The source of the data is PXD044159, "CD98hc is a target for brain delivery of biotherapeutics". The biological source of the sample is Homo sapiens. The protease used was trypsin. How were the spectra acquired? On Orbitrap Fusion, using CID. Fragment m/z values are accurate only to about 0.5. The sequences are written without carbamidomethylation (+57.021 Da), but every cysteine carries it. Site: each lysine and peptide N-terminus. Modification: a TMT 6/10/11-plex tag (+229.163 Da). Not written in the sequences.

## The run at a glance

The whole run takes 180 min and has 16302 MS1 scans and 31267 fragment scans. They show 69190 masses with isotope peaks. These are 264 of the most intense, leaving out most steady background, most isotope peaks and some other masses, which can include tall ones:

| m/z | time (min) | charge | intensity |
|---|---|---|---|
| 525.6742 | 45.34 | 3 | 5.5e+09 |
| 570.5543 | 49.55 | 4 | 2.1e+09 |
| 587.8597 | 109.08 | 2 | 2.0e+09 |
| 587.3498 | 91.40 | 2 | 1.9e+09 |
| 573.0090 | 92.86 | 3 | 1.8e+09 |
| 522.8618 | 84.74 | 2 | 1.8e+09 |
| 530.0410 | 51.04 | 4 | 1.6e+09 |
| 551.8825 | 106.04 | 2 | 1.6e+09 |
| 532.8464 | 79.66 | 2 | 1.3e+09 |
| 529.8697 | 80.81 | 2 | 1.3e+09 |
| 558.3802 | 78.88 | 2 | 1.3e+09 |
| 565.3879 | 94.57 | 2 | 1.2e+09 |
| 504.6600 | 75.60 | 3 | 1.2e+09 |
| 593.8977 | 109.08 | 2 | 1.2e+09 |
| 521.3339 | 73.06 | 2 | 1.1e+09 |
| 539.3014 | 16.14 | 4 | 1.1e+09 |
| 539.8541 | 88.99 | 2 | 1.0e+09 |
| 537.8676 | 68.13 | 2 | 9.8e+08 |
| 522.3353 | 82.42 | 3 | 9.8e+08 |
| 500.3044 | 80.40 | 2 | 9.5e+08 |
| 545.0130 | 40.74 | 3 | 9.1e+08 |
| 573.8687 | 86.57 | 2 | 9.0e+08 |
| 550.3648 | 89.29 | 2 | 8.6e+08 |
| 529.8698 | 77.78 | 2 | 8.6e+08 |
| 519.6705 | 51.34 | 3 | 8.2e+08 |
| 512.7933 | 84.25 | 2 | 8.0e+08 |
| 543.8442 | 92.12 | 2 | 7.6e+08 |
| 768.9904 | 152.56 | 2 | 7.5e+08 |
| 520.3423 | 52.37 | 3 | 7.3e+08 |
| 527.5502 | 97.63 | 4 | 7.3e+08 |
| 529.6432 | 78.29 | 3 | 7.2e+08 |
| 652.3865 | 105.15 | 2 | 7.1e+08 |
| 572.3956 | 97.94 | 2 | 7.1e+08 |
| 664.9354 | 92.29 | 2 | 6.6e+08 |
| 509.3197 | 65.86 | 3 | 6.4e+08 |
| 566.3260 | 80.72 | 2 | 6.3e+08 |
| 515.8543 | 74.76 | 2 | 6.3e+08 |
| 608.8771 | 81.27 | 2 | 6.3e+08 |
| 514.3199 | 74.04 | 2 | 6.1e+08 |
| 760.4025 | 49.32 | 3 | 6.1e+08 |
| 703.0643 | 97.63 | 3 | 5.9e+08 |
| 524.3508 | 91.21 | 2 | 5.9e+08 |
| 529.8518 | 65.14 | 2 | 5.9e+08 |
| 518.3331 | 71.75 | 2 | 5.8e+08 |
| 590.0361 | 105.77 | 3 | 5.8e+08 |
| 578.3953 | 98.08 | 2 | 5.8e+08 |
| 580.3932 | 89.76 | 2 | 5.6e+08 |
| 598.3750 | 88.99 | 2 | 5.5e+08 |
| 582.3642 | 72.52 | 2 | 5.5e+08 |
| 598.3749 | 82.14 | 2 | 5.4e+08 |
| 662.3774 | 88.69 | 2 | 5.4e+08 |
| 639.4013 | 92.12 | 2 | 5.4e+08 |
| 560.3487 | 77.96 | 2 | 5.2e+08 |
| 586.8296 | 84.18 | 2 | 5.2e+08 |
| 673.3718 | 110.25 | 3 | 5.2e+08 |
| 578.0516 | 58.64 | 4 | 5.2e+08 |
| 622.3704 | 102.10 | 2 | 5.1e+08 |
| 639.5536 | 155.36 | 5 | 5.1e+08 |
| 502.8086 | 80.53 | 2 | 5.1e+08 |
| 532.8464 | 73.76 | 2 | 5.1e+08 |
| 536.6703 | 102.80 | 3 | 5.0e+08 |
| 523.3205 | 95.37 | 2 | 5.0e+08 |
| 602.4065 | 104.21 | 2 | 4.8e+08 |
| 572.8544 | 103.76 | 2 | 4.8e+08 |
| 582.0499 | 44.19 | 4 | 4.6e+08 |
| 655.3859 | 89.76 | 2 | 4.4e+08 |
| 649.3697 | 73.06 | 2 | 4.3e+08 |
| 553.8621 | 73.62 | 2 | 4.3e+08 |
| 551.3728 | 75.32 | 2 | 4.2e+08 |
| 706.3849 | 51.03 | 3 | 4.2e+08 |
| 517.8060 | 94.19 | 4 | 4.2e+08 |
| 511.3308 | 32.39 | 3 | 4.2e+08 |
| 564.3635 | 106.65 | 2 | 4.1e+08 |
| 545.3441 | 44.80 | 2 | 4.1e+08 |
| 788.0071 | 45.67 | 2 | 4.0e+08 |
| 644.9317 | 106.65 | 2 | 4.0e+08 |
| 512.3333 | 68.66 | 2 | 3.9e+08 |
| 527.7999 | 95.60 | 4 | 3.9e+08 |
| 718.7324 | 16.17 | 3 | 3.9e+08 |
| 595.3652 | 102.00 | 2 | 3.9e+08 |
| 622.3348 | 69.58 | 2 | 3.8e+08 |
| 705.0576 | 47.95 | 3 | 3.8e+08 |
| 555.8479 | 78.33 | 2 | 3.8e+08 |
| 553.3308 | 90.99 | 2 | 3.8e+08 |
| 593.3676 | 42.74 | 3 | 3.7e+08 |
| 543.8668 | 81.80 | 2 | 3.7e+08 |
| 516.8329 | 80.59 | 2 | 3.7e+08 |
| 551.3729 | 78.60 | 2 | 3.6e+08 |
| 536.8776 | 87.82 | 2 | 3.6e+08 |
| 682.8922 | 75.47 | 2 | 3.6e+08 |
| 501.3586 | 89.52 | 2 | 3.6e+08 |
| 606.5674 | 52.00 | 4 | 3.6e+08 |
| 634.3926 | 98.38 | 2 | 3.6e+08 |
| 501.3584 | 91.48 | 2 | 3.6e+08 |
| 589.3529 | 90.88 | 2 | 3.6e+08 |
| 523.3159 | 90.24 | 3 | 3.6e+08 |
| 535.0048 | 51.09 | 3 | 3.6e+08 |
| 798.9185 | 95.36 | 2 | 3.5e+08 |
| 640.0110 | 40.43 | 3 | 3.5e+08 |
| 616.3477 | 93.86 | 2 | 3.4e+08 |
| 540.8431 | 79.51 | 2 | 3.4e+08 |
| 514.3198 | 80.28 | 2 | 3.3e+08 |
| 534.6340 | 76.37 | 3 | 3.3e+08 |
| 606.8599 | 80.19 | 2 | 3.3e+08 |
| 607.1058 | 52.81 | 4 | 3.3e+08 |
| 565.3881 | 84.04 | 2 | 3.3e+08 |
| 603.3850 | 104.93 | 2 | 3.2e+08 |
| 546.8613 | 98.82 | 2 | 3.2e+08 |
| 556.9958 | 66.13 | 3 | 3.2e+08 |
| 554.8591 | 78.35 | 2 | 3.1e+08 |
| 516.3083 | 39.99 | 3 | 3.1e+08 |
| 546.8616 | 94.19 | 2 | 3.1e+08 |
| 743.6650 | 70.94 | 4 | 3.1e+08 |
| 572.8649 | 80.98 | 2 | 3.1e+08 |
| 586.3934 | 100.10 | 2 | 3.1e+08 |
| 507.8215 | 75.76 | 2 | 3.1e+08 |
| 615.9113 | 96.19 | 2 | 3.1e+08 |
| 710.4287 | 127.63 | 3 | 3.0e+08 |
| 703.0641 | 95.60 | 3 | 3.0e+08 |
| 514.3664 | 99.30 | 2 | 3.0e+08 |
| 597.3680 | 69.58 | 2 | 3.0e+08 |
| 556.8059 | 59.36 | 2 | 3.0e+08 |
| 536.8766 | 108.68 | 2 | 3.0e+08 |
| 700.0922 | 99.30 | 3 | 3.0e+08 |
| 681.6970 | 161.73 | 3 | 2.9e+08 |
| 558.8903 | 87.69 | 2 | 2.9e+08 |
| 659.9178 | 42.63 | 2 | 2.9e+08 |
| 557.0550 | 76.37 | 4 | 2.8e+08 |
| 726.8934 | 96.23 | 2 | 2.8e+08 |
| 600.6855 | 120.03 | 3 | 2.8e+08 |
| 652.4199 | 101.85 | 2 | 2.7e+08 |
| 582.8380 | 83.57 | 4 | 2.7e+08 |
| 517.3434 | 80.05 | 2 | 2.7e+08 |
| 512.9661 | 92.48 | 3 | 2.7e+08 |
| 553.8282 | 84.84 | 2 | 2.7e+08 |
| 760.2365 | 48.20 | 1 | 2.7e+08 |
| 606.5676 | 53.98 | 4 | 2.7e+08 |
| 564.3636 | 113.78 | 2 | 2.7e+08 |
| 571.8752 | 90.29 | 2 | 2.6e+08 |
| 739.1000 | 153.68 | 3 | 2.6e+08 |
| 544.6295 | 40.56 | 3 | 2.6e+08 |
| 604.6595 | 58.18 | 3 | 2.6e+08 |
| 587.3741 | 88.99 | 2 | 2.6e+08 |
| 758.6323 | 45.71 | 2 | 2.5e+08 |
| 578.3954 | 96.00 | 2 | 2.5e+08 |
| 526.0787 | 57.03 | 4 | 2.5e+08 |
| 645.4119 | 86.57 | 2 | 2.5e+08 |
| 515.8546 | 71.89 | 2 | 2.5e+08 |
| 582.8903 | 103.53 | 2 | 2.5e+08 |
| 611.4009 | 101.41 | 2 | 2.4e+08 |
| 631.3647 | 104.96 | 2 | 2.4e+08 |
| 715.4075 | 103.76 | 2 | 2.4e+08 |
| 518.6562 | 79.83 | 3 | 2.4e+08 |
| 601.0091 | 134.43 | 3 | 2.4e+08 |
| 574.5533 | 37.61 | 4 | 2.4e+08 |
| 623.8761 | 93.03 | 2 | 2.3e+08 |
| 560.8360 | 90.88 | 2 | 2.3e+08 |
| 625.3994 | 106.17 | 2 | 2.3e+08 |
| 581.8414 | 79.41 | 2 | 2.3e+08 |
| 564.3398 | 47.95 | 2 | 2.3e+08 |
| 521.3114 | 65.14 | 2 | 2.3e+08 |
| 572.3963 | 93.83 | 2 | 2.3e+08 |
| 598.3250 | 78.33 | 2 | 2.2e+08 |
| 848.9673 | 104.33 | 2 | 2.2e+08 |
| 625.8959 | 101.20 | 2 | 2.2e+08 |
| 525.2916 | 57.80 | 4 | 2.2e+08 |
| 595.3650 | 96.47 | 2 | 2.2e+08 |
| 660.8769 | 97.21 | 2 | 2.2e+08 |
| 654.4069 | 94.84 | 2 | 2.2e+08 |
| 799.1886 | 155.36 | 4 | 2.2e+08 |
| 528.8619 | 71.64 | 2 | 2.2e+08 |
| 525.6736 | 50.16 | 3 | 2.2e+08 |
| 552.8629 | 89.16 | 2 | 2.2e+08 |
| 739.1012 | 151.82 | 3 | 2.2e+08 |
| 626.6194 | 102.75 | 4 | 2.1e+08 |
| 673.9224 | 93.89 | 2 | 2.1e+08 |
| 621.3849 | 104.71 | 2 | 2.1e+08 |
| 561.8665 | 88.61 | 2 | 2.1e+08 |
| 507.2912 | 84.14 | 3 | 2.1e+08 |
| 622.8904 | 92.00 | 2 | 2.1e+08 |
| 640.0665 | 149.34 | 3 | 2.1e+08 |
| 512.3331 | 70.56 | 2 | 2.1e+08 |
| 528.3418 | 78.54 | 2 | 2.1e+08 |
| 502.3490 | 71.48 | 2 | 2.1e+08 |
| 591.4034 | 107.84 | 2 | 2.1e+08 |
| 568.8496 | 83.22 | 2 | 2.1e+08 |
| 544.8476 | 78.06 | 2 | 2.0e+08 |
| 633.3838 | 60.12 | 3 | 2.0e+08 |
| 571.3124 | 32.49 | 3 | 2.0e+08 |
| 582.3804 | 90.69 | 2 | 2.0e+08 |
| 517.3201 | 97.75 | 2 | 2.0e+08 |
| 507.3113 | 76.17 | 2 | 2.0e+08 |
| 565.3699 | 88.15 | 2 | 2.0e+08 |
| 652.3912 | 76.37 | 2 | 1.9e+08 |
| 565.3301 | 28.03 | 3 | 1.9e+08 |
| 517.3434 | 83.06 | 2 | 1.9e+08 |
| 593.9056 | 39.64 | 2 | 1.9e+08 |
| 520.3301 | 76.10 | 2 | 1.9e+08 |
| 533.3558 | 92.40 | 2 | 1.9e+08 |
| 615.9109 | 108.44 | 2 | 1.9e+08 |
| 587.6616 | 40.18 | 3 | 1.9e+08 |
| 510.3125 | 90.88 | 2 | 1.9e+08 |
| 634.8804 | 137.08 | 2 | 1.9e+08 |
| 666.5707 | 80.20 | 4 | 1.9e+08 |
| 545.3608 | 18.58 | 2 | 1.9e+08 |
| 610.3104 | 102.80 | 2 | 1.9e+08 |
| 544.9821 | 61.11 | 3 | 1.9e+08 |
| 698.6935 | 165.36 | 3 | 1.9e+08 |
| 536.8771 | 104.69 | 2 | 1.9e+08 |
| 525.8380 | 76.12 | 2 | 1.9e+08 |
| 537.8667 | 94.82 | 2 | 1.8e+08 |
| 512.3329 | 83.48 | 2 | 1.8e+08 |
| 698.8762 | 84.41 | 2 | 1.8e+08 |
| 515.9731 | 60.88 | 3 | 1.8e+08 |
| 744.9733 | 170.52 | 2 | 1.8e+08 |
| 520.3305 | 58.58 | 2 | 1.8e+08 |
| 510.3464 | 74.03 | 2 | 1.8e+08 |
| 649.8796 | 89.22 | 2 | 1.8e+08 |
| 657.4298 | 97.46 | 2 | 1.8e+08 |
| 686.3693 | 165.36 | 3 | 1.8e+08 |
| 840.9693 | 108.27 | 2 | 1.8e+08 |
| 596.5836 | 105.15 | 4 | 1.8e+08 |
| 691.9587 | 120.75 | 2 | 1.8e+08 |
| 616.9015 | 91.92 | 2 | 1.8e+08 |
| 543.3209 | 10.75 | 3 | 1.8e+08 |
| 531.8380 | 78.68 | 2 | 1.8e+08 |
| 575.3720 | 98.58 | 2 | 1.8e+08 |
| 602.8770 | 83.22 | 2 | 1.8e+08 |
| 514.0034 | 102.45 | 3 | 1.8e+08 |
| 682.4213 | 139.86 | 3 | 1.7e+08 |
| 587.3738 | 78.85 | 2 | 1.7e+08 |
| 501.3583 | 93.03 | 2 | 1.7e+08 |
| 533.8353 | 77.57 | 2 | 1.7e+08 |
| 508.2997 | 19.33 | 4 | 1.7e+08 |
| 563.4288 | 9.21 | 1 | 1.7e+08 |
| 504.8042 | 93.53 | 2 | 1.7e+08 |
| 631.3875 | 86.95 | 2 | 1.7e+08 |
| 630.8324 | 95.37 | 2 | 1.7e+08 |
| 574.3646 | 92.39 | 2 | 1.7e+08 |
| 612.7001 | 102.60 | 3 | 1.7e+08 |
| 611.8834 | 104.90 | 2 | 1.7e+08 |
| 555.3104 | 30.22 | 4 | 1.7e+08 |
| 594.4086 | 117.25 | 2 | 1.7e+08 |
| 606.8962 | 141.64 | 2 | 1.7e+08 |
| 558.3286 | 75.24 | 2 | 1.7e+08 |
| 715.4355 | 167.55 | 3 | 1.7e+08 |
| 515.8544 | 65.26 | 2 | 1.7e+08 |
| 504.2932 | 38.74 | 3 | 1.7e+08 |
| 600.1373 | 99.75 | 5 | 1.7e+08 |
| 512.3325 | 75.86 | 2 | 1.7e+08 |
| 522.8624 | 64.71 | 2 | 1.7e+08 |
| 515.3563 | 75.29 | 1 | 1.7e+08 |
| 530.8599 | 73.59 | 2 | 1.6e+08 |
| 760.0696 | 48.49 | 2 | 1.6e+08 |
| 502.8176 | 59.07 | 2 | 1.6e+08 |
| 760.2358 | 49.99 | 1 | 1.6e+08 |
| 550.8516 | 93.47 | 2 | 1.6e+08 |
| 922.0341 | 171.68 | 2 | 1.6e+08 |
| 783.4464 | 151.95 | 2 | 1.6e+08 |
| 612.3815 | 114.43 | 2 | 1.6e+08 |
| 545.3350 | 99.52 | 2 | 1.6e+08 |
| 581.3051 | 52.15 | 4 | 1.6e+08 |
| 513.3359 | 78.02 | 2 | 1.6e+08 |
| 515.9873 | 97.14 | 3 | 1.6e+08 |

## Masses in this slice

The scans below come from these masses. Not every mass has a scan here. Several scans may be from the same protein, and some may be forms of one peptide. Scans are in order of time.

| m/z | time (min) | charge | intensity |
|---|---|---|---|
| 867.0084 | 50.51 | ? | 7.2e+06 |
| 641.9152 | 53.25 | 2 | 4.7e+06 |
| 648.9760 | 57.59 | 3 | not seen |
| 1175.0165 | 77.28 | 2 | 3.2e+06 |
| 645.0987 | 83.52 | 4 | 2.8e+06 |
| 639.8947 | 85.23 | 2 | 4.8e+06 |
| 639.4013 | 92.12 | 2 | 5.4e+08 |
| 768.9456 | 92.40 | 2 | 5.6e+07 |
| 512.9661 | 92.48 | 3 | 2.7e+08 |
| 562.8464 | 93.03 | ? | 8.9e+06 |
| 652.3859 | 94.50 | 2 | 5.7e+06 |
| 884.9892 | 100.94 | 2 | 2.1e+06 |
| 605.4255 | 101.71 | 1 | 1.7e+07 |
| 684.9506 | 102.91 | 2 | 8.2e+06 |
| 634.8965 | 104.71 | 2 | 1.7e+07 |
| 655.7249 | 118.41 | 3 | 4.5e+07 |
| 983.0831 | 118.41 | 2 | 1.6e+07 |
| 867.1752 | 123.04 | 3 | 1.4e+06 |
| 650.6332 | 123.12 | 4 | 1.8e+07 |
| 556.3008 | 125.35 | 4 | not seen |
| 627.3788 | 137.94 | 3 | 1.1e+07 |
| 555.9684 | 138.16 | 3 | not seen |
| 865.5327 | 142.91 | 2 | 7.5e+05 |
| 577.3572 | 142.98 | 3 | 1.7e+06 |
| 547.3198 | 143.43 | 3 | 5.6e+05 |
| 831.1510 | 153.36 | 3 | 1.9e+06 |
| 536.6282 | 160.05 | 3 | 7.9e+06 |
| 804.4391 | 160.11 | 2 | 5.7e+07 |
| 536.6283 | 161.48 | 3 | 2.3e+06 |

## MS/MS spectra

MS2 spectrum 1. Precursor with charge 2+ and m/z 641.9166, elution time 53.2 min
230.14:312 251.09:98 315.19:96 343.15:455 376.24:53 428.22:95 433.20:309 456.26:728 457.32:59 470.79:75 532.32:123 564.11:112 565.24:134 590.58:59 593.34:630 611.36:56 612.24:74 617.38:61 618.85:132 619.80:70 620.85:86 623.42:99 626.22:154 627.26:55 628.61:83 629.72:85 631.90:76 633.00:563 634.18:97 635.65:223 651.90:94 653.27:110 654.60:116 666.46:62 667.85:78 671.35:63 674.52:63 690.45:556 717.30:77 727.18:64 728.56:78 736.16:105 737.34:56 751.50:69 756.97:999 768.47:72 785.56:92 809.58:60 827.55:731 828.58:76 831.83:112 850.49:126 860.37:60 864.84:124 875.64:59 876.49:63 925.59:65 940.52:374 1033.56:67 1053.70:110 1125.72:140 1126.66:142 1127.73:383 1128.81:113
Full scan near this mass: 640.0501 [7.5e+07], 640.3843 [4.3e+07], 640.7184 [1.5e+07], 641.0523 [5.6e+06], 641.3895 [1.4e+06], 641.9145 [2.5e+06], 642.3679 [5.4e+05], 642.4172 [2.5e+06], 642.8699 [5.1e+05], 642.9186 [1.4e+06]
Interpretation: LIHGTVGK
ID confidence: very high
Next best: none found
Source protein: Hepatic and glial cell adhesion molecule (HEPACAM, Q14CZ8)
Assignments: 315.19 [a1]; 343.15 [b1]; 376.24 [y1]; 428.22 [a2]; 433.20 [y2]; 456.26 [b2]; 457.32 [b2 isotope]; 470.79 [y7++]; 532.32 [y3]; 565.24 [a3]; 593.34 [b3]; 633.00 [precursor-H2O++]; 690.45 [y5]; 751.50 [b5]; 809.58 [y6-H2O]; 827.55 [y6]; 828.58 [y6 isotope]; 850.49 [b6]; 940.52 [y7]

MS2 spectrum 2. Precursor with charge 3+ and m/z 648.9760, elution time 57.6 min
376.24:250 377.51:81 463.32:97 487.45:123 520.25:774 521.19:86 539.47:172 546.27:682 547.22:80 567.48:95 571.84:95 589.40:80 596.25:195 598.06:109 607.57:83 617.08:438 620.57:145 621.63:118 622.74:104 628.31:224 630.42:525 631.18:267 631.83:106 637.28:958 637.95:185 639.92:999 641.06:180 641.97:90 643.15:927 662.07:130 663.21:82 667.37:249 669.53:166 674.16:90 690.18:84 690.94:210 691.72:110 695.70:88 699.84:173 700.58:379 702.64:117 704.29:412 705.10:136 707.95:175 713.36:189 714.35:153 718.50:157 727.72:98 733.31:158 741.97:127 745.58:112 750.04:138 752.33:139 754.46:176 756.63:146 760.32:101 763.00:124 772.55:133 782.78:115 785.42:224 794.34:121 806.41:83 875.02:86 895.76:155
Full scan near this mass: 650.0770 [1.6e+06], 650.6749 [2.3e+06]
Interpretation: GCVPCNCNSFGSK
ID confidence: very high
Next best: none found
Source protein: Laminin subunit alpha-2 (LAMA2, P24043)
Assignments: 376.24 [y1]; 463.32 [y2]; 520.25 [y3]; 521.19 [y3 isotope]; 546.27 [b3]; 547.22 [b3 isotope]; 571.84 [y8++]; 596.25 [b8++]; 639.92 [b9++]; 643.15 [precursor-H2O+++]; 667.37 [y4]; 700.58 [y10++]; 704.29 [b10-H2O++]; 713.36 [b10++]; 741.97 [b11++]; 750.04 [y11++]; 754.46 [y5]; 785.42 [b12++ or b5-H2O]

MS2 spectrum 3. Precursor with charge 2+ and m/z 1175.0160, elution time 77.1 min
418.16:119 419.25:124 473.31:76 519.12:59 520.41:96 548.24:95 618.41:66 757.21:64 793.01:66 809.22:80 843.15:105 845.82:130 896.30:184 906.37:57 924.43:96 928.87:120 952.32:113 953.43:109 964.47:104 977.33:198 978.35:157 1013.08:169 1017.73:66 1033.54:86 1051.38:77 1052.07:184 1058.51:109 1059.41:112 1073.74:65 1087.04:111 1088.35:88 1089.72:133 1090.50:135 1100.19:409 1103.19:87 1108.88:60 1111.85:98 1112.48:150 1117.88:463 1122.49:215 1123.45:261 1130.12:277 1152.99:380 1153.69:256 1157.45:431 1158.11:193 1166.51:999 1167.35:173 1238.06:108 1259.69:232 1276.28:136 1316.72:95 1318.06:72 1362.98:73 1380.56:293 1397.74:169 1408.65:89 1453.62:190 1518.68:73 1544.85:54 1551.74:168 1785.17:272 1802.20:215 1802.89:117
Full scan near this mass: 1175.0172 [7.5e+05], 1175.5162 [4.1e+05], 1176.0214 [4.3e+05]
Interpretation: unassigned

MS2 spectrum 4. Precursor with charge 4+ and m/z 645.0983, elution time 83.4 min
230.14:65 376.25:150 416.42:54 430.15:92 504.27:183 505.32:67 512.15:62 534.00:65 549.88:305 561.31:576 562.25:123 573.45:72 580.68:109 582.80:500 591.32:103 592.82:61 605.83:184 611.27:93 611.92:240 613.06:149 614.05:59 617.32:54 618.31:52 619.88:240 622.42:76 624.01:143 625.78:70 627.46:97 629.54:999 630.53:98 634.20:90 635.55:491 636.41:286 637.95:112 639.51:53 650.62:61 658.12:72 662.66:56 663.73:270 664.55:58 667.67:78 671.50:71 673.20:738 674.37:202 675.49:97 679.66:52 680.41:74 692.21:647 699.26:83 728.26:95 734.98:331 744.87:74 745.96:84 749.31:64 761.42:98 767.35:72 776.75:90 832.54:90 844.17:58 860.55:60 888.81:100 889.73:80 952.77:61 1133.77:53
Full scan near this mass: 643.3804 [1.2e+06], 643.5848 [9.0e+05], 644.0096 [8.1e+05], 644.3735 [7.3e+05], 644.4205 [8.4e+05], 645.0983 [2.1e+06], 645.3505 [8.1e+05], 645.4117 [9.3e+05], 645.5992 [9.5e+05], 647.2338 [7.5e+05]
Interpretation: GPVTALCHCNGHLVSAIGQK
ID confidence: very high
Next best: none found
Source protein: Cleavage and polyadenylation specificity factor subunit 1 (CPSF1, Q10570)
Assignments: 376.25 [y1]; 504.27 [y2]; 505.32 [y2 isotope]; 549.88 [b13+++]; 561.31 [y3]; 562.25 [y3 isotope]; 582.80 [b14+++]; 591.32 [y9++]; 619.88 [y10++]; 627.46 [a5]; 635.55 [b16+++]; 673.20 [b17+++]; 692.21 [b18+++]; 699.26 [y17+++ or b11++]; 734.98 [b19+++]; 767.35 [b12++]; 832.54 [y6]

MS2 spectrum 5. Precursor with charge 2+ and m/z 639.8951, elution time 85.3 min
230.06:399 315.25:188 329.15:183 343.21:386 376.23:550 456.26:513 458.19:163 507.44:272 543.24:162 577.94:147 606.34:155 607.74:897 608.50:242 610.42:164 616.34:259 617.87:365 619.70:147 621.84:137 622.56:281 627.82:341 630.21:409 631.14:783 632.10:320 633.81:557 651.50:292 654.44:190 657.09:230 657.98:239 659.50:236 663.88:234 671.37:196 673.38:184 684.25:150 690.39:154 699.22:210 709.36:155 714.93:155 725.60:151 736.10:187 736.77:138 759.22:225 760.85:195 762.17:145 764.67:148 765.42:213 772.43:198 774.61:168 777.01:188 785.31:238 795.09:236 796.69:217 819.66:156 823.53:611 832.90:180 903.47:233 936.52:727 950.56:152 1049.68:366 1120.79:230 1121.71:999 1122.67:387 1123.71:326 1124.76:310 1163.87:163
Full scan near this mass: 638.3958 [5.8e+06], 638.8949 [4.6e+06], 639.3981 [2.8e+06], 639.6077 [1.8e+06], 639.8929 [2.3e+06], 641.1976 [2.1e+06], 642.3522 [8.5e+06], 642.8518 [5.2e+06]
Interpretation: LLSQTMK
ID confidence: high
Next best: none found
Source protein: Lipopolysaccharide-responsive and beige-like anchor protein (LRBA, P50851)
Assignments: 315.25 [a1]; 343.21 [b1]; 376.23 [y1]; 456.26 [b2]; 507.44 [y2]; 543.24 [b3]; 631.14 [precursor-H2O++]; 654.44 [b4-NH3]; 671.37 [b4]; 772.43 [b5]; 823.53 [y5]; 903.47 [b6]; 936.52 [y6]

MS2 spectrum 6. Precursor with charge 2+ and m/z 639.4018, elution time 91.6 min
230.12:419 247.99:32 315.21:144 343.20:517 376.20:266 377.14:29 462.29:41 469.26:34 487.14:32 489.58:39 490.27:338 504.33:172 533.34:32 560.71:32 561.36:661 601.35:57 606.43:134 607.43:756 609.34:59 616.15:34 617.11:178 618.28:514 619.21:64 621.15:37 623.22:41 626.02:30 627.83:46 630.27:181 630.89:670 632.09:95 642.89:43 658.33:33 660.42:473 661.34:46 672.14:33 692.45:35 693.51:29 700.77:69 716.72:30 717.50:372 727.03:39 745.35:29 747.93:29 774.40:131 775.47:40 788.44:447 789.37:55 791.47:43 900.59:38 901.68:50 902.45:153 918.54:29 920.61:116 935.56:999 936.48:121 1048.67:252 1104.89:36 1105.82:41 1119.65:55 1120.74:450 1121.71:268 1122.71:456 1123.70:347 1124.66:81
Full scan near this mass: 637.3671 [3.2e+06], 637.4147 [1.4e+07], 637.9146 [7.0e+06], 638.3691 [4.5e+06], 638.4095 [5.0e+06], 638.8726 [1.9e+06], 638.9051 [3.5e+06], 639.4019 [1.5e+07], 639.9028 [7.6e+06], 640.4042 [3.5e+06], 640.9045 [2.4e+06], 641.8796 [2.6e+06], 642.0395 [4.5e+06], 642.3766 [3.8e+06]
Interpretation: LFAVNQK
ID confidence: very high
Next best: none found
Source protein: Laminin subunit alpha-2 (LAMA2, P24043)
Assignments: 315.21 [a1]; 343.20 [b1]; 376.20 [y1]; 377.14 [y1 isotope]; 462.29 [a2]; 490.27 [b2]; 504.33 [y2]; 533.34 [a3]; 561.36 [b3]; 601.35 [y3-NH3]; 618.28 [y3]; 619.21 [y3 isotope]; 630.27 [precursor-H2O++]; 660.42 [b4]; 661.34 [b4 isotope]; 717.50 [y4]; 774.40 [b5]; 775.47 [b5 isotope]; 788.44 [y5]; 789.37 [y5 isotope]; 902.45 [b6]; 918.54 [y6-NH3]; 935.56 [y6]; 936.48 [y6 isotope]

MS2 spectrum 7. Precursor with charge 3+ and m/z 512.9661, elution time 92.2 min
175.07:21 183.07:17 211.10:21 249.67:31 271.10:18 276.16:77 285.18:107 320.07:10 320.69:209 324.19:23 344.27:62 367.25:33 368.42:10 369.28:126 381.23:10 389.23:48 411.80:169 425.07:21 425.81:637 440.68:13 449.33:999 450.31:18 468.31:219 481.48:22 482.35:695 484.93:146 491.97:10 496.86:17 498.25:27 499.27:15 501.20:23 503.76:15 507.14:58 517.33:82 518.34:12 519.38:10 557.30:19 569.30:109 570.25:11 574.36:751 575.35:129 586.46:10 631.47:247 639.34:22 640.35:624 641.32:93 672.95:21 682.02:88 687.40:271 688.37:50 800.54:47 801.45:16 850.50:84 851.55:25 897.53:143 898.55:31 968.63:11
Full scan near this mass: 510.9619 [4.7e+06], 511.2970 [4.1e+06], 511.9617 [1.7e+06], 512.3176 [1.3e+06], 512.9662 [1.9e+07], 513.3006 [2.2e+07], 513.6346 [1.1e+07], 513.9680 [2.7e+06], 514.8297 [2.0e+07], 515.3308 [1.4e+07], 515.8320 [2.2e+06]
Interpretation: HMAAPLIGQLTR
ID confidence: very high
Next best: none found
Source protein: Laminin subunit alpha-2 (LAMA2, P24043)
Assignments: 175.07 [y1]; 249.67 [b2++]; 276.16 [y2]; 285.18 [b3++]; 320.69 [b4++]; 344.27 [y6++]; 367.25 [b1]; 368.42 [b1 isotope]; 369.28 [b5++]; 389.23 [y3]; 425.81 [b6++]; 449.33 [y8++]; 482.35 [b7++]; 484.93 [y9++]; 498.25 [b2]; 507.14 [precursor-H2O+++]; 517.33 [y4]; 518.34 [y4 isotope]; 569.30 [b3]; 570.25 [b3 isotope]; 574.36 [y5]; 575.35 [y5 isotope]; 631.47 [b10++]; 640.35 [b4]; 641.32 [b4 isotope]; 672.95 [b11-H2O++]; 682.02 [b11++]; 687.40 [y6]; 688.37 [y6 isotope]; 800.54 [y7]; 801.45 [y7 isotope]; 850.50 [b6]; 851.55 [b6 isotope]; 897.53 [y8]; 898.55 [y8 isotope]; 968.63 [y9]

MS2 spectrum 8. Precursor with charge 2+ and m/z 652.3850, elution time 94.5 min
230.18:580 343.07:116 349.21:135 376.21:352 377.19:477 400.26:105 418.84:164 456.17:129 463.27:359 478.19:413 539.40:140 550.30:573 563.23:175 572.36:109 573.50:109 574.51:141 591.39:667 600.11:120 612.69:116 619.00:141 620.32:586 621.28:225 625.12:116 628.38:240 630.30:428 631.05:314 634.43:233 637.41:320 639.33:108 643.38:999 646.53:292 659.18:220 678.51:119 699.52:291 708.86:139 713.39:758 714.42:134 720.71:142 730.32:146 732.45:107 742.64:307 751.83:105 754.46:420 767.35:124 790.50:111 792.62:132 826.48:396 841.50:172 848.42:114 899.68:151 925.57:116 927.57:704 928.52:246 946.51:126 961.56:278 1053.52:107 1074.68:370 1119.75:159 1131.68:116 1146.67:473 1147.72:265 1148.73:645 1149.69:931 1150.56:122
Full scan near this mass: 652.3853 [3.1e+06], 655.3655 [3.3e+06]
Interpretation: FTLYSSK
ID confidence: very high
Next best: none found
Source protein: Cyclin-dependent kinase 14 (CDK14, O94921)
Assignments: 349.21 [a1]; 376.21 [y1]; 377.19 [b1]; 463.27 [y2]; 478.19 [b2]; 550.30 [y3]; 591.39 [b3]; 643.38 [precursor-H2O++]; 713.39 [y4]; 714.42 [y4 isotope]; 754.46 [b4]; 826.48 [y5]; 841.50 [b5]; 927.57 [y6]

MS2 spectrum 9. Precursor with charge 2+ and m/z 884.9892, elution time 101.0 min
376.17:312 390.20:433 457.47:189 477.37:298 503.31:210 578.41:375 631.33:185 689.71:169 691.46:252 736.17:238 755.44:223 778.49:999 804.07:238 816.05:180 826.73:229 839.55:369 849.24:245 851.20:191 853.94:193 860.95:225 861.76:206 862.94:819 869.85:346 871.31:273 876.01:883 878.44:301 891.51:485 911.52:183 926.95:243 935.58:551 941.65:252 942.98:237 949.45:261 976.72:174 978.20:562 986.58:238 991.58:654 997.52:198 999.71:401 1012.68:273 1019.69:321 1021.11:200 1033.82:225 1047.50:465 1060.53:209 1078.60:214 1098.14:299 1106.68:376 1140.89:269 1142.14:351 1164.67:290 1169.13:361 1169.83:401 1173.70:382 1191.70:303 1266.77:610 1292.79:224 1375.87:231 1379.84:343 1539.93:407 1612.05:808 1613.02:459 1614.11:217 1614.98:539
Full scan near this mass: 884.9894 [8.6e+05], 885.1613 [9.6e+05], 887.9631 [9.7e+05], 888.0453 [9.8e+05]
Interpretation: CICSQLSLTTK
ID confidence: very high
Next best: none found
Source protein: Secernin-1 (SCRN1, Q12765)
Assignments: 376.17 [y1]; 390.20 [b1]; 477.37 [y2]; 503.31 [b2]; 578.41 [y3]; 691.46 [y4]; 778.49 [y5]; 876.01 [precursor-H2O++]; 878.44 [b5]; 891.51 [y6]; 991.58 [b6]; 1019.69 [y7]; 1060.53 [b7-H2O]; 1078.60 [b7]; 1106.68 [y8]; 1191.70 [b8]; 1266.77 [y9]; 1292.79 [b9]; 1379.84 [y10]

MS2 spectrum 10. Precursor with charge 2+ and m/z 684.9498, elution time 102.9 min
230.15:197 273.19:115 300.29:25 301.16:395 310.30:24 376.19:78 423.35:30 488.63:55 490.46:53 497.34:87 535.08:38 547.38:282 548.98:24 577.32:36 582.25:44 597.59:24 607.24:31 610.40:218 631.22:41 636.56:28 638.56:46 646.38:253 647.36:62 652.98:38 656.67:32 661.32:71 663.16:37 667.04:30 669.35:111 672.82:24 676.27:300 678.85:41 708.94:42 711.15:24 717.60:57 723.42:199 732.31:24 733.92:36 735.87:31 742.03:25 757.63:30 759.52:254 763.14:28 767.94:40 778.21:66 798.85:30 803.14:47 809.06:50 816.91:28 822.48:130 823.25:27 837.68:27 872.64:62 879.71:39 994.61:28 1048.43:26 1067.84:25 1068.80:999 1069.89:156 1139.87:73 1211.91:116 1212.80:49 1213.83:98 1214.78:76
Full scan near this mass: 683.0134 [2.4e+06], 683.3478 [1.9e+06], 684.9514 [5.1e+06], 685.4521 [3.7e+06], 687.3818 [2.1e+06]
Interpretation: APVIIVGNK
ID confidence: very high
Next best: none found
Source protein: Ras-like protein family member 11A (RASL11A, Q6T310)
Assignments: 273.19 [a1]; 301.16 [b1]; 376.19 [y1]; 497.34 [b3]; 547.38 [y3]; 610.40 [b4]; 646.38 [y4]; 647.36 [y4 isotope]; 676.27 [precursor-H2O++]; 723.42 [b5]; 759.52 [y5]; 822.48 [b6]; 872.64 [y6]; 879.71 [b7]; 1068.80 [y8]; 1069.89 [y8 isotope]

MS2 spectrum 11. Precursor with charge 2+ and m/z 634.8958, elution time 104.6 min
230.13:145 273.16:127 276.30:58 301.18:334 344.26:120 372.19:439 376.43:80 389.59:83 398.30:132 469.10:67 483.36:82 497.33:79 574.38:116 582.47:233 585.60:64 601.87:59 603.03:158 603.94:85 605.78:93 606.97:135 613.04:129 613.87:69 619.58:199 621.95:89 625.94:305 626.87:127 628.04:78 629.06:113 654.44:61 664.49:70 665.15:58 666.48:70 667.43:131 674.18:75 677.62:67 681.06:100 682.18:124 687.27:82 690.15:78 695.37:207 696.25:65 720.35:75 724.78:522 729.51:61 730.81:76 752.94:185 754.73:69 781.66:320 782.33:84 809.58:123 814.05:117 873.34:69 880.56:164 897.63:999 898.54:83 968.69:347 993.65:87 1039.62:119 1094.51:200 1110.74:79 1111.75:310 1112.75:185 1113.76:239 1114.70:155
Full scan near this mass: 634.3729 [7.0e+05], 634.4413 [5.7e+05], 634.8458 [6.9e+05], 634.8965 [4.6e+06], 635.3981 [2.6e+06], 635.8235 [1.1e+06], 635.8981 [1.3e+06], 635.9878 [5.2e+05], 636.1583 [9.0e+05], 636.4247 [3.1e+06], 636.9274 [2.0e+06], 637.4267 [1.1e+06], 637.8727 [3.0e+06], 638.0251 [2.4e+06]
Compared with scan 7, the neutral mass is about 268.10 Da lighter. Shared peaks include that scan's y2, y5, y6, y8 and y9. Moved by the same mass: that scan's b3 to 301.18 (b1 here), b4 to 372.19 (b2 here), b6 to 582.47 (b4 here).
Interpretation: AAPLIGQLTR
ID confidence: very high
Next best: none found
Source protein: Laminin subunit alpha-2 (LAMA2, P24043)
Assignments: 273.16 [a1]; 276.30 [y2]; 301.18 [b1]; 344.26 [a2 or y6++]; 372.19 [b2]; 574.38 [y5]; 582.47 [b4]; 625.94 [precursor-H2O++]; 677.62 [b5-H2O]; 687.27 [y6]; 695.37 [b5]; 696.25 [b5 isotope]; 880.56 [b7]; 897.63 [y8]; 898.54 [y8 isotope]; 968.69 [y9]; 993.65 [b8]; 1094.51 [b9]

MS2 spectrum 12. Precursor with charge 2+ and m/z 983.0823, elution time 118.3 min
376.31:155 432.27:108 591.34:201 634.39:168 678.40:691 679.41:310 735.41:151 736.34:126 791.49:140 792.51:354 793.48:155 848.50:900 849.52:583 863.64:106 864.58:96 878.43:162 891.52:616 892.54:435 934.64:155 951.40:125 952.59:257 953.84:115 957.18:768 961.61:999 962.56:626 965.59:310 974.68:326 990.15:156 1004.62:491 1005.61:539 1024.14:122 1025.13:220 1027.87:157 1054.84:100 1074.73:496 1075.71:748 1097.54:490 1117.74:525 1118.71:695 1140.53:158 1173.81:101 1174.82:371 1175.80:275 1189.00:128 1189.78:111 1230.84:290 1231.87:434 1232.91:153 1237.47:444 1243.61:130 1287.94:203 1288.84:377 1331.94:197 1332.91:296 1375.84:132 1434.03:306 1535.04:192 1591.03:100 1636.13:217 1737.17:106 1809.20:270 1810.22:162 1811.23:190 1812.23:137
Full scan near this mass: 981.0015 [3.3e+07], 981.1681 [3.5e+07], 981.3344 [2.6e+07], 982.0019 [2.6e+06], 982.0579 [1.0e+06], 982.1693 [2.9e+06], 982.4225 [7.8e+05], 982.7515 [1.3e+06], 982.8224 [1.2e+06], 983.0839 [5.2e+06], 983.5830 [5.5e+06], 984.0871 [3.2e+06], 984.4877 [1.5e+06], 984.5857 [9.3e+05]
Interpretation: TTTTTGVLLGISSQK
ID confidence: very high
Next best: none found
Source protein: Laminin subunit alpha-2 (LAMA2, P24043)
Assignments: 376.31 [y1]; 432.27 [b2]; 591.34 [y3]; 634.39 [b4]; 678.40 [y4]; 679.41 [y4 isotope]; 735.41 [b5]; 791.49 [y5]; 792.51 [b6]; 793.48 [b6 isotope]; 848.50 [y6]; 849.52 [y6 isotope]; 891.52 [b7]; 892.54 [b7 isotope]; 961.61 [y7]; 962.56 [y7 isotope]; 1004.62 [b8]; 1074.73 [y8]; 1117.74 [b9]; 1173.81 [y9]; 1174.82 [b10]; 1175.80 [b10 isotope]; 1230.84 [y10]; 1287.94 [b11]; 1331.94 [y11]

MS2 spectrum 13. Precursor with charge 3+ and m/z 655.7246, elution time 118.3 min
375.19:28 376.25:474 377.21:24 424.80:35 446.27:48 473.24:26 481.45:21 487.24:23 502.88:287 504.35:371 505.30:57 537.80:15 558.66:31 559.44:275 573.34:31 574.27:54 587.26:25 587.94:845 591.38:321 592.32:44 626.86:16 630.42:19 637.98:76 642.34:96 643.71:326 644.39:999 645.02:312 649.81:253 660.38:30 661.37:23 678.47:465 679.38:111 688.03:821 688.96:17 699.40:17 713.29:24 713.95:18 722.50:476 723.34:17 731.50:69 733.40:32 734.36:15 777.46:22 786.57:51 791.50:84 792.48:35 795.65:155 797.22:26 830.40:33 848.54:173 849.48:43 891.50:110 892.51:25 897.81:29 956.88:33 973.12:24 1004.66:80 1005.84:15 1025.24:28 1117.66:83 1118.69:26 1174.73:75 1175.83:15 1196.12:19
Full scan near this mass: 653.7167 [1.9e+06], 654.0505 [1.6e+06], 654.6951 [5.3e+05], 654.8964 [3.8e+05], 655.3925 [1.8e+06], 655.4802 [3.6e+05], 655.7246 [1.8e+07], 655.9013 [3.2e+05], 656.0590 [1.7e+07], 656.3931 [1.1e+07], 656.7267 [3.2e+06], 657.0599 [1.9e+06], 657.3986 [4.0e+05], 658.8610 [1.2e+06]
The same neutral mass as scan 12, at another charge and at about the same time. Recurring here: that scan's b8, b9, b10, y1, y3, y4, y5 and y6.
Interpretation: TTTTTGVLLGISSQK
ID confidence: very high
Next best: none found
Source protein: Laminin subunit alpha-2 (LAMA2, P24043)
Assignments: 376.25 [y1]; 377.21 [y1 isotope]; 424.80 [y6++]; 446.27 [b7++]; 481.45 [y7++]; 502.88 [b8++]; 504.35 [y2]; 559.44 [b9++]; 573.34 [y3-H2O]; 591.38 [y3]; 592.32 [y3 isotope]; 644.39 [b11++]; 649.81 [precursor-H2O+++]; 660.38 [y4-H2O]; 678.47 [y4]; 679.38 [y4 isotope]; 688.03 [b12++]; 722.50 [b13-H2O++]; 731.50 [b13++]; 786.57 [b14-H2O++]; 791.50 [y5]; 795.65 [b14++]; 848.54 [y6]; 849.48 [y6 isotope]; 891.50 [b7]; 892.51 [b7 isotope]; 1004.66 [b8]; 1005.84 [b8 isotope]; 1117.66 [b9]; 1118.69 [b9 isotope]; 1174.73 [b10]; 1175.83 [b10 isotope]

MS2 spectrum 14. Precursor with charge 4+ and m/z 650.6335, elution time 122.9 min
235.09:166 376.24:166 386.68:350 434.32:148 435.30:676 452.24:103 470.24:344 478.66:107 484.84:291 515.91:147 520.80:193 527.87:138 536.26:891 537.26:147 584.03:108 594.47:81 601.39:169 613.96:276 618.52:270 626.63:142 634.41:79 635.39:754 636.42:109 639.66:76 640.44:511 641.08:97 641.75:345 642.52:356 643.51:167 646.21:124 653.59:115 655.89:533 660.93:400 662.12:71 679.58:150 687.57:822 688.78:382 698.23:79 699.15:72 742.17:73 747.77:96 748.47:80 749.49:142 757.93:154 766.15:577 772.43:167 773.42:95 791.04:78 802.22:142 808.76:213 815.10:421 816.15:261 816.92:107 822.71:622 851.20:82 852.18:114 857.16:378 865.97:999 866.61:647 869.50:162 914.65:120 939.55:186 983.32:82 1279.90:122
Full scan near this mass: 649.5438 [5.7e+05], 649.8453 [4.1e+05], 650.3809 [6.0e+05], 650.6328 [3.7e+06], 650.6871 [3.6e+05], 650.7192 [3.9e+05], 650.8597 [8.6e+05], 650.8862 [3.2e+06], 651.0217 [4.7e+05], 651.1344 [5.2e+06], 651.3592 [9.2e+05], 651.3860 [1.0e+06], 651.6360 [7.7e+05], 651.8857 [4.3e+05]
Interpretation: VALEGLRPTIPPGISPHVCK
ID confidence: very high
Next best: none found
Source protein: Scaffold protein ILK (ILK, Q13418)
Assignments: 376.24 [y1]; 386.68 [y4++]; 478.66 [y11+++ or y6++]; 484.84 [b7++]; 536.26 [y2]; 537.26 [y2 isotope]; 584.03 [b9++]; 634.41 [y15+++]; 635.39 [y3]; 636.42 [y3 isotope]; 640.44 [b10++]; 642.52 [b4]; 643.51 [b4 isotope]; 646.21 [precursor-H2O++++]; 653.59 [y16+++]; 655.89 [b17+++]; 660.93 [y10++]; 742.17 [b19+++]; 766.15 [b13++]; 772.43 [y4]; 773.42 [y4 isotope]; 822.71 [b14++]; 857.16 [b15-H2O++]; 865.97 [b15++]; 869.50 [y5]; 914.65 [b16++]; 939.55 [y6-NH3]; 983.32 [b17++]; 1279.90 [b10]

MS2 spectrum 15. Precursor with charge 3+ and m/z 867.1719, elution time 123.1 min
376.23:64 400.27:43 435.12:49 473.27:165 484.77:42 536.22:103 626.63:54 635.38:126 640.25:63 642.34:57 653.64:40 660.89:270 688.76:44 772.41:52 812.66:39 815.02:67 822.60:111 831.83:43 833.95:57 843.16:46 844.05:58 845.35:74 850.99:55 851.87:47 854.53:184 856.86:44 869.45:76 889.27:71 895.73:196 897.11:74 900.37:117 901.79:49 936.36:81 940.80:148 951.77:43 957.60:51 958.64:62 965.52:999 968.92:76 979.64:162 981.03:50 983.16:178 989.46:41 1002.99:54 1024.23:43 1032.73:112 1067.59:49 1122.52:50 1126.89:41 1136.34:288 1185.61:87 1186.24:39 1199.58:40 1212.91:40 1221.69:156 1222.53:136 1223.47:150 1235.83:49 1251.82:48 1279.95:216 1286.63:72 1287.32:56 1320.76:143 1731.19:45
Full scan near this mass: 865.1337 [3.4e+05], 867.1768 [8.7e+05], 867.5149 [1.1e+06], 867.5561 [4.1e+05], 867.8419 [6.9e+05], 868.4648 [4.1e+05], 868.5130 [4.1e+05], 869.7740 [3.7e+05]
Same neutral mass as scan 14, at another charge and at about the same time. Shared peaks include that scan's b14++, b17++, y1, y2, y3, y4, y5 and y10++.
Interpretation: VALEGLRPTIPPGISPHVCK
ID confidence: very high
Next best: none found
Source protein: Scaffold protein ILK (ILK, Q13418)
Assignments: 376.23 [y1]; 400.27 [b2]; 484.77 [b7++]; 536.22 [y2]; 635.38 [y3]; 642.34 [b4]; 660.89 [y10++]; 772.41 [y4]; 812.66 [b6]; 822.60 [b14++]; 869.45 [y5]; 979.64 [y16++]; 983.16 [b17++]; 1032.73 [b18++]; 1136.34 [y19++]; 1223.47 [y9]; 1279.95 [b10]; 1320.76 [y10]; 1731.19 [b15]

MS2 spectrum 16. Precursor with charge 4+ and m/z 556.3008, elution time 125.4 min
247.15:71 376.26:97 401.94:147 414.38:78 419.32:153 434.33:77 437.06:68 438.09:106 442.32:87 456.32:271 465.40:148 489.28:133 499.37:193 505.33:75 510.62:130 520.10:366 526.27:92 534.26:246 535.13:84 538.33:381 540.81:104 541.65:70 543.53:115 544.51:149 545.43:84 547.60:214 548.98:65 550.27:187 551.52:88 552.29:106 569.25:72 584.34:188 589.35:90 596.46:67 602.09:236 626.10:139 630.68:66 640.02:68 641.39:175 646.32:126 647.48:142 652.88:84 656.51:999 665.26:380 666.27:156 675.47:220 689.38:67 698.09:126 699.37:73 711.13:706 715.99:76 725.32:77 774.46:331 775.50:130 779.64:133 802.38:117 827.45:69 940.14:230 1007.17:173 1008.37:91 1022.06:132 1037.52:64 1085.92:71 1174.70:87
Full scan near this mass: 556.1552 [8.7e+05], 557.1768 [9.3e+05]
Interpretation: GIVFQHPEIVAHMDLMR
ID confidence: very high
Next best: none found
Source protein: Laminin subunit alpha-2 (LAMA2, P24043)
Assignments: 419.32 [y3]; 438.09 [y11+++]; 456.32 [b6++]; 499.37 [b3]; 520.10 [b12+++]; 526.27 [y13+++]; 534.26 [y4]; 535.13 [y4 isotope]; 543.53 [y9++]; 626.10 [b9++]; 646.32 [b4 or y16+++]; 656.51 [y11++]; 665.26 [y5]; 666.27 [y5 isotope]; 675.47 [b10++]; 711.13 [b11++]; 715.99 [y12-H2O++]; 725.32 [y12++]; 774.46 [b5]; 775.50 [b5 isotope]; 779.64 [b12++]; 802.38 [y6]

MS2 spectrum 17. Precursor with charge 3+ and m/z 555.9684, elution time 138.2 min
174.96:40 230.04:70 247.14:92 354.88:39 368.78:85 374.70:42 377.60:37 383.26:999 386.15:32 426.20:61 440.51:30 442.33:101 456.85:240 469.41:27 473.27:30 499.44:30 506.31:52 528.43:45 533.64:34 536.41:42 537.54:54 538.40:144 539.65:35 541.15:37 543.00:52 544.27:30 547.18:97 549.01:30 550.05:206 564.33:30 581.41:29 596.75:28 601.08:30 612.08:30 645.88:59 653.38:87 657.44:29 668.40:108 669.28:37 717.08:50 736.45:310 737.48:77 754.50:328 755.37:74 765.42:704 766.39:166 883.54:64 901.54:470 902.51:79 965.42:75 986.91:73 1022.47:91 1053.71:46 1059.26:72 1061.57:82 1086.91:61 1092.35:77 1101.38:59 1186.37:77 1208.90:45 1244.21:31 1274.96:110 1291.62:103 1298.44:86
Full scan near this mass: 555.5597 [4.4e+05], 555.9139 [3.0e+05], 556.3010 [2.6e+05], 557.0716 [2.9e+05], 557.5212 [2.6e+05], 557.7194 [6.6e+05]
Interpretation: IYFTFPLENHR
ID confidence: very high
Next best: none found
Source protein: GPI inositol-deacylase (PGAP1, Q75T13)
Assignments: 383.26 [y6++]; 426.20 [y3]; 442.33 [b5-H2O++ or y10+++]; 456.85 [y7++]; 506.31 [b2]; 550.05 [precursor-H2O+++]; 653.38 [b3]; 668.40 [y5]; 669.28 [y5 isotope]; 736.45 [b4-H2O]; 737.48 [b4-H2O isotope]; 754.50 [b4]; 755.37 [b4 isotope]; 765.42 [y6]; 766.39 [y6 isotope]; 883.54 [b5-H2O]; 901.54 [b5]; 902.51 [b5 isotope]

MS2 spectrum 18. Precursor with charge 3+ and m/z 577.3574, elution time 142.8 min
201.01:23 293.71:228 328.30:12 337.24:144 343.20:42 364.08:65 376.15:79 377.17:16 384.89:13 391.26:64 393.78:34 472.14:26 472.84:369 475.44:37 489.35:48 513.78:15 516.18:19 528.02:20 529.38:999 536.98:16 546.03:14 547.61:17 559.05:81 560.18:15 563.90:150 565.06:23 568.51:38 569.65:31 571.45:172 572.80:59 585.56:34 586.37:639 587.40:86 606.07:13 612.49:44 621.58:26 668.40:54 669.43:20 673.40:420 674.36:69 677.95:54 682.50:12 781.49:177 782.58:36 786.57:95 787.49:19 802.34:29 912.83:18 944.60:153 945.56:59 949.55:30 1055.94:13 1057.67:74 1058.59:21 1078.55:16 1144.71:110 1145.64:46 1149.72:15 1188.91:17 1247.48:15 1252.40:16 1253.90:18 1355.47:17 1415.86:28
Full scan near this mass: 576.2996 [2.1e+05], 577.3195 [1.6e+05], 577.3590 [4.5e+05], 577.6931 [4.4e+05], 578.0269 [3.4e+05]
Interpretation: IPGGNIYISPLK
ID confidence: very high
Next best: none found
Source protein: Retinoblastoma-associated protein (RB1, P06400)
Assignments: 293.71 [y3++]; 337.24 [y4++]; 343.20 [b1]; 376.15 [y1]; 377.17 [y1 isotope]; 391.26 [b6++]; 393.78 [y5++]; 472.84 [b7++]; 475.44 [y6++]; 489.35 [y2]; 529.38 [b8++]; 563.90 [b9-H2O++]; 568.51 [y3-H2O]; 571.45 [precursor-H2O+++]; 572.80 [b9++]; 586.37 [y3]; 587.40 [y3 isotope]; 612.49 [b10-H2O++]; 621.58 [b10++]; 668.40 [b5]; 669.43 [b5 isotope]; 673.40 [y4]; 674.36 [y4 isotope]; 677.95 [b11++]; 781.49 [b6]; 782.58 [b6 isotope]; 786.57 [y5]; 787.49 [y5 isotope]; 944.60 [b7]; 945.56 [b7 isotope]; 949.55 [y6]; 1057.67 [b8]; 1058.59 [b8 isotope]; 1144.71 [b9]; 1145.64 [b9 isotope]

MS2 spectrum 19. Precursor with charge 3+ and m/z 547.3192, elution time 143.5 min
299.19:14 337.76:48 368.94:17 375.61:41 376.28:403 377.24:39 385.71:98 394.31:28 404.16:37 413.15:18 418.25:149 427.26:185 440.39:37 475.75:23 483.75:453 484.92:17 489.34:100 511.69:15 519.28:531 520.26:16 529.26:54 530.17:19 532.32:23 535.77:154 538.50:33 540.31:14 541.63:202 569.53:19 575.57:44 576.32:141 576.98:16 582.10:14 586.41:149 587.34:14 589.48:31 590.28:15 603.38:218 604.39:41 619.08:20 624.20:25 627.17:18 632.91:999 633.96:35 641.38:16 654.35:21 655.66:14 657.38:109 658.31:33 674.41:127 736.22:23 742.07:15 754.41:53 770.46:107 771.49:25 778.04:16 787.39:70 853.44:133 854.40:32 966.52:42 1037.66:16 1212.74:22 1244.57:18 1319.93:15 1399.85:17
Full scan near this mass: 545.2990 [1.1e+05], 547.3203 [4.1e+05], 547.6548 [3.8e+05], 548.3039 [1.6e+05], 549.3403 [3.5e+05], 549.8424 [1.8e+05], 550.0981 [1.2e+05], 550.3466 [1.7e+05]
Interpretation: EFM[Oxidation]TVLANLK
ID confidence: very high
Next best: none found
Source protein: Laminin subunit alpha-2 (LAMA2, P24043)
Assignments: 337.76 [y4++]; 376.28 [y1]; 377.24 [y1 isotope]; 385.71 [y5-NH3++ or y5-H2O++]; 394.31 [y5++]; 418.25 [b5-H2O++]; 427.26 [b5++]; 483.75 [b6++]; 489.34 [y2]; 519.28 [b7++]; 541.63 [precursor-H2O+++]; 576.32 [b8++]; 586.41 [y3-NH3]; 587.34 [y3-NH3 isotope]; 603.38 [y3]; 604.39 [y3 isotope]; 632.91 [b9++]; 657.38 [y4-NH3]; 658.31 [y4-NH3 isotope]; 674.41 [y4]; 754.41 [b4]; 770.46 [y5-NH3]; 771.49 [y5-NH3 isotope]; 787.39 [y5]; 853.44 [b5]; 854.40 [b5 isotope]; 966.52 [b6]

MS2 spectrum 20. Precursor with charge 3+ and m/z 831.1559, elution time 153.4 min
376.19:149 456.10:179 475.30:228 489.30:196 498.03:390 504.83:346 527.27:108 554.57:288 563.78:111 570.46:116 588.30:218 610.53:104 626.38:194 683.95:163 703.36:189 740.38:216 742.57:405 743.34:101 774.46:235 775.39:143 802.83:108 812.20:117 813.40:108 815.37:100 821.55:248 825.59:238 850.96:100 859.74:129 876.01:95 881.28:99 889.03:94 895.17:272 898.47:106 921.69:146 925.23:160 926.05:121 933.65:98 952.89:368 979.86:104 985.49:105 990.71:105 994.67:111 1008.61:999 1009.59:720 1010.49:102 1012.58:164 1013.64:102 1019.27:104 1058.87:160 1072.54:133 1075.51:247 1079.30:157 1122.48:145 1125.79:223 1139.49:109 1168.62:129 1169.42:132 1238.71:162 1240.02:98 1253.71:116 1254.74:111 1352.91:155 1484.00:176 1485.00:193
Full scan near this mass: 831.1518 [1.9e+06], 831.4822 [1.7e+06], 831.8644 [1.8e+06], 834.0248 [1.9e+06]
Interpretation: ILAVNGQSIINMPHADIVK
ID confidence: very high
Next best: none found
Source protein: Membrane-associated guanylate kinase, WW and PDZ domain-containing protein 2 (MAGI2, Q86UL8)
Assignments: 376.19 [y1]; 475.30 [y2]; 504.83 [y7++]; 527.27 [b3]; 563.78 [b9++]; 570.46 [y8++ or y3-H2O]; 588.30 [y3]; 626.38 [b4]; 683.95 [y10++]; 703.36 [y4]; 740.38 [b5 or y11++]; 742.57 [b12++]; 774.46 [y5]; 775.39 [y5 isotope]; 859.74 [b14++]; 895.17 [b15++]; 933.65 [y15++]; 952.89 [b16++]; 1008.61 [y7]; 1009.59 [y7 isotope]; 1012.58 [b8]; 1013.64 [b8 isotope]; 1058.87 [b18++]; 1075.51 [y18++]; 1122.48 [y8-NH3]; 1125.79 [b9]; 1139.49 [y8]; 1238.71 [b10]; 1253.71 [y9]; 1254.74 [y9 isotope]; 1352.91 [b11]; 1484.00 [b12]; 1485.00 [b12 isotope]

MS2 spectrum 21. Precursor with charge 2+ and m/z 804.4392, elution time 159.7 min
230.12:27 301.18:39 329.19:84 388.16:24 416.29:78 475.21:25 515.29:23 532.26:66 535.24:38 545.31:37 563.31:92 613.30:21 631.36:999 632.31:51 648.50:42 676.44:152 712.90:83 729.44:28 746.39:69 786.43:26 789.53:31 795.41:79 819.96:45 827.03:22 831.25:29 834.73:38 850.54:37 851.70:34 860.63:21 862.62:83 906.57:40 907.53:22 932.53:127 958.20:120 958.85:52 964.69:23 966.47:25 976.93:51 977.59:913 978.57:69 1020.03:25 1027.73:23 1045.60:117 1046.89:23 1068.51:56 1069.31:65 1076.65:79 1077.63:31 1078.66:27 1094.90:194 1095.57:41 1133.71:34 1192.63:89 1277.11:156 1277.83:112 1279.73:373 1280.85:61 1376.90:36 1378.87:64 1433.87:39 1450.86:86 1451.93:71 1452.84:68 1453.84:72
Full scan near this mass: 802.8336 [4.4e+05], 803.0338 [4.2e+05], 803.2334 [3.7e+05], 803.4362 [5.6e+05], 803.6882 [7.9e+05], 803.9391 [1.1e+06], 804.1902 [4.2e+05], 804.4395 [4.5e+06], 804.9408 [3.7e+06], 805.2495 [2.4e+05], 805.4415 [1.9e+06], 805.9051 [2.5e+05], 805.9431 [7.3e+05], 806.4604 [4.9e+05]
Interpretation: VSFLWDVGSGVGR
ID confidence: very high
Next best: none found
Source protein: Laminin subunit alpha-2 (LAMA2, P24043)
Assignments: 301.18 [a1]; 329.19 [b1]; 388.16 [y4]; 416.29 [b2]; 475.21 [y5]; 515.29 [y6-NH3]; 532.26 [y6]; 545.31 [b3-H2O]; 563.31 [b3]; 613.30 [y7-H2O]; 631.36 [y7]; 632.31 [y7 isotope]; 648.50 [a4]; 676.44 [b4]; 729.44 [y8-NH3]; 746.39 [y8]; 795.41 [precursor-H2O++]; 862.62 [b5]; 932.53 [y9]; 977.59 [b6]; 978.57 [b6 isotope]; 1045.60 [y10]; 1076.65 [b7]; 1077.63 [b7 isotope]; 1133.71 [b8]; 1192.63 [y11]; 1277.83 [b10]; 1279.73 [y12]; 1280.85 [y12 isotope]; 1376.90 [b11]; 1433.87 [b12]

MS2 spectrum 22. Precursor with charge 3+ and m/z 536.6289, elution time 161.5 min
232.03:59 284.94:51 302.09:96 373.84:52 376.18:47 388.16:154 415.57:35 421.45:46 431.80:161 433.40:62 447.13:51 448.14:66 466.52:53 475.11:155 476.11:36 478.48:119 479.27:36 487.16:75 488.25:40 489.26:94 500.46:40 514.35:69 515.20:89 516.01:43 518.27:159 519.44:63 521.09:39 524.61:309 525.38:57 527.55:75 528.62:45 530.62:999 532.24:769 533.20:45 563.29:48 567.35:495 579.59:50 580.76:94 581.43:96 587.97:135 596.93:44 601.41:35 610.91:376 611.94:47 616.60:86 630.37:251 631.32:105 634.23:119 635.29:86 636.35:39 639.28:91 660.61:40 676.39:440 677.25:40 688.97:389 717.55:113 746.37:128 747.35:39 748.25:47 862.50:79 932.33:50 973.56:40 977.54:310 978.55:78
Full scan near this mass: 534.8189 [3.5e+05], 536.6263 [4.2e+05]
The same neutral mass as scan 21, in a different charge state, but 2 min later. Recurring here: scan 21's b4, b5, b6, y4, y5, y6, y8 and y9.
Interpretation: VSFLWDVGSGVGR
ID confidence: very high
Next best: none found
Source protein: Laminin subunit alpha-2 (LAMA2, P24043)
Assignments: 232.03 [y2]; 373.84 [y8++]; 388.16 [y4]; 431.80 [b5++]; 475.11 [y5]; 476.11 [y5 isotope]; 489.26 [b6++]; 530.62 [precursor-H2O+++]; 532.24 [y6]; 533.20 [y6 isotope]; 563.29 [b3]; 567.35 [b8++]; 587.97 [y11-H2O++]; 596.93 [y11++]; 610.91 [b9++]; 630.37 [b10-H2O++]; 639.28 [b10++]; 676.39 [b4]; 677.25 [b4 isotope]; 688.97 [b11++]; 717.55 [b12++]; 746.37 [y8]; 747.35 [y8 isotope]; 862.50 [b5]; 932.33 [y9]; 977.54 [b6]; 978.55 [b6 isotope]

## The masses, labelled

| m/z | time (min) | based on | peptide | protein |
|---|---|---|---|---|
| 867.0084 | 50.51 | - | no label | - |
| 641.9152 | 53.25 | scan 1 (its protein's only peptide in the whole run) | LIHGTVGK | HEPACAM (rests on one peptide) |
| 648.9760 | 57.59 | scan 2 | GCVPCNCNSFGSK | LAMA2 |
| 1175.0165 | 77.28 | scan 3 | no label | - |
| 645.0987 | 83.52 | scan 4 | GPVTALCHCNGHLVSAIGQK | CPSF1 |
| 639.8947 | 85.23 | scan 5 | LLSQTMK | LRBA |
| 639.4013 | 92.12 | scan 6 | LFAVNQK | LAMA2 |
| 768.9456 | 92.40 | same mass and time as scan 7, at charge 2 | HMAAPLIGQLTR | LAMA2 |
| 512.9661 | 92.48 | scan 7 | HMAAPLIGQLTR | LAMA2 |
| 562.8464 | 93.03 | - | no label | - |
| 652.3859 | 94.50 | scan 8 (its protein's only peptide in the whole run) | FTLYSSK | CDK14 (rests on one peptide) |
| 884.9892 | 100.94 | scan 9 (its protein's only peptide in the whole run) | CICSQLSLTTK | SCRN1 (rests on one peptide) |
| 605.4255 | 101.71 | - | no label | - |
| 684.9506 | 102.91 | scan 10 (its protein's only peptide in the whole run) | APVIIVGNK | RASL11A (rests on one peptide) |
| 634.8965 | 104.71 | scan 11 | AAPLIGQLTR | LAMA2 |
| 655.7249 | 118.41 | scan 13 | TTTTTGVLLGISSQK | LAMA2 |
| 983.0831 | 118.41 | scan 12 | TTTTTGVLLGISSQK | LAMA2 |
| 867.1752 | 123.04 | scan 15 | VALEGLRPTIPPGISPHVCK | ILK |
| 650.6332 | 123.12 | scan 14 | VALEGLRPTIPPGISPHVCK | ILK |
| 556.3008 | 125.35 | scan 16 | GIVFQHPEIVAHMDLMR | LAMA2 |
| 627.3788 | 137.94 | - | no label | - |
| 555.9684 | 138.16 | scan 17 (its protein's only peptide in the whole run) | IYFTFPLENHR | PGAP1 (rests on one peptide) |
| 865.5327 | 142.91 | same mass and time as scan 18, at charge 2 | IPGGNIYISPLK | RB1 |
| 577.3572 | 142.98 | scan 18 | IPGGNIYISPLK | RB1 |
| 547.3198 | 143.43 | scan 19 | EFM[Oxidation]TVLANLK | LAMA2 |
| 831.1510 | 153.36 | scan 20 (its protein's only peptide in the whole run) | ILAVNGQSIINMPHADIVK | MAGI2 (rests on one peptide) |
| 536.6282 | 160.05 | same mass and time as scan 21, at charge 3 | VSFLWDVGSGVGR | LAMA2 |
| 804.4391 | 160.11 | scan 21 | VSFLWDVGSGVGR | LAMA2 |
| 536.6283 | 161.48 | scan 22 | VSFLWDVGSGVGR | LAMA2 |

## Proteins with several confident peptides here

- Scans 2, 6, 7, 11, 12, 13, 16, 19, 21 and 22: 8 peptides of Laminin subunit alpha-2 (LAMA2, P24043). These scans cover residues 673-682, 963-975, 1209-1225, 1290-1301, 1803-1809, 2204-2216 and 2970-2984 of its 3122 residues.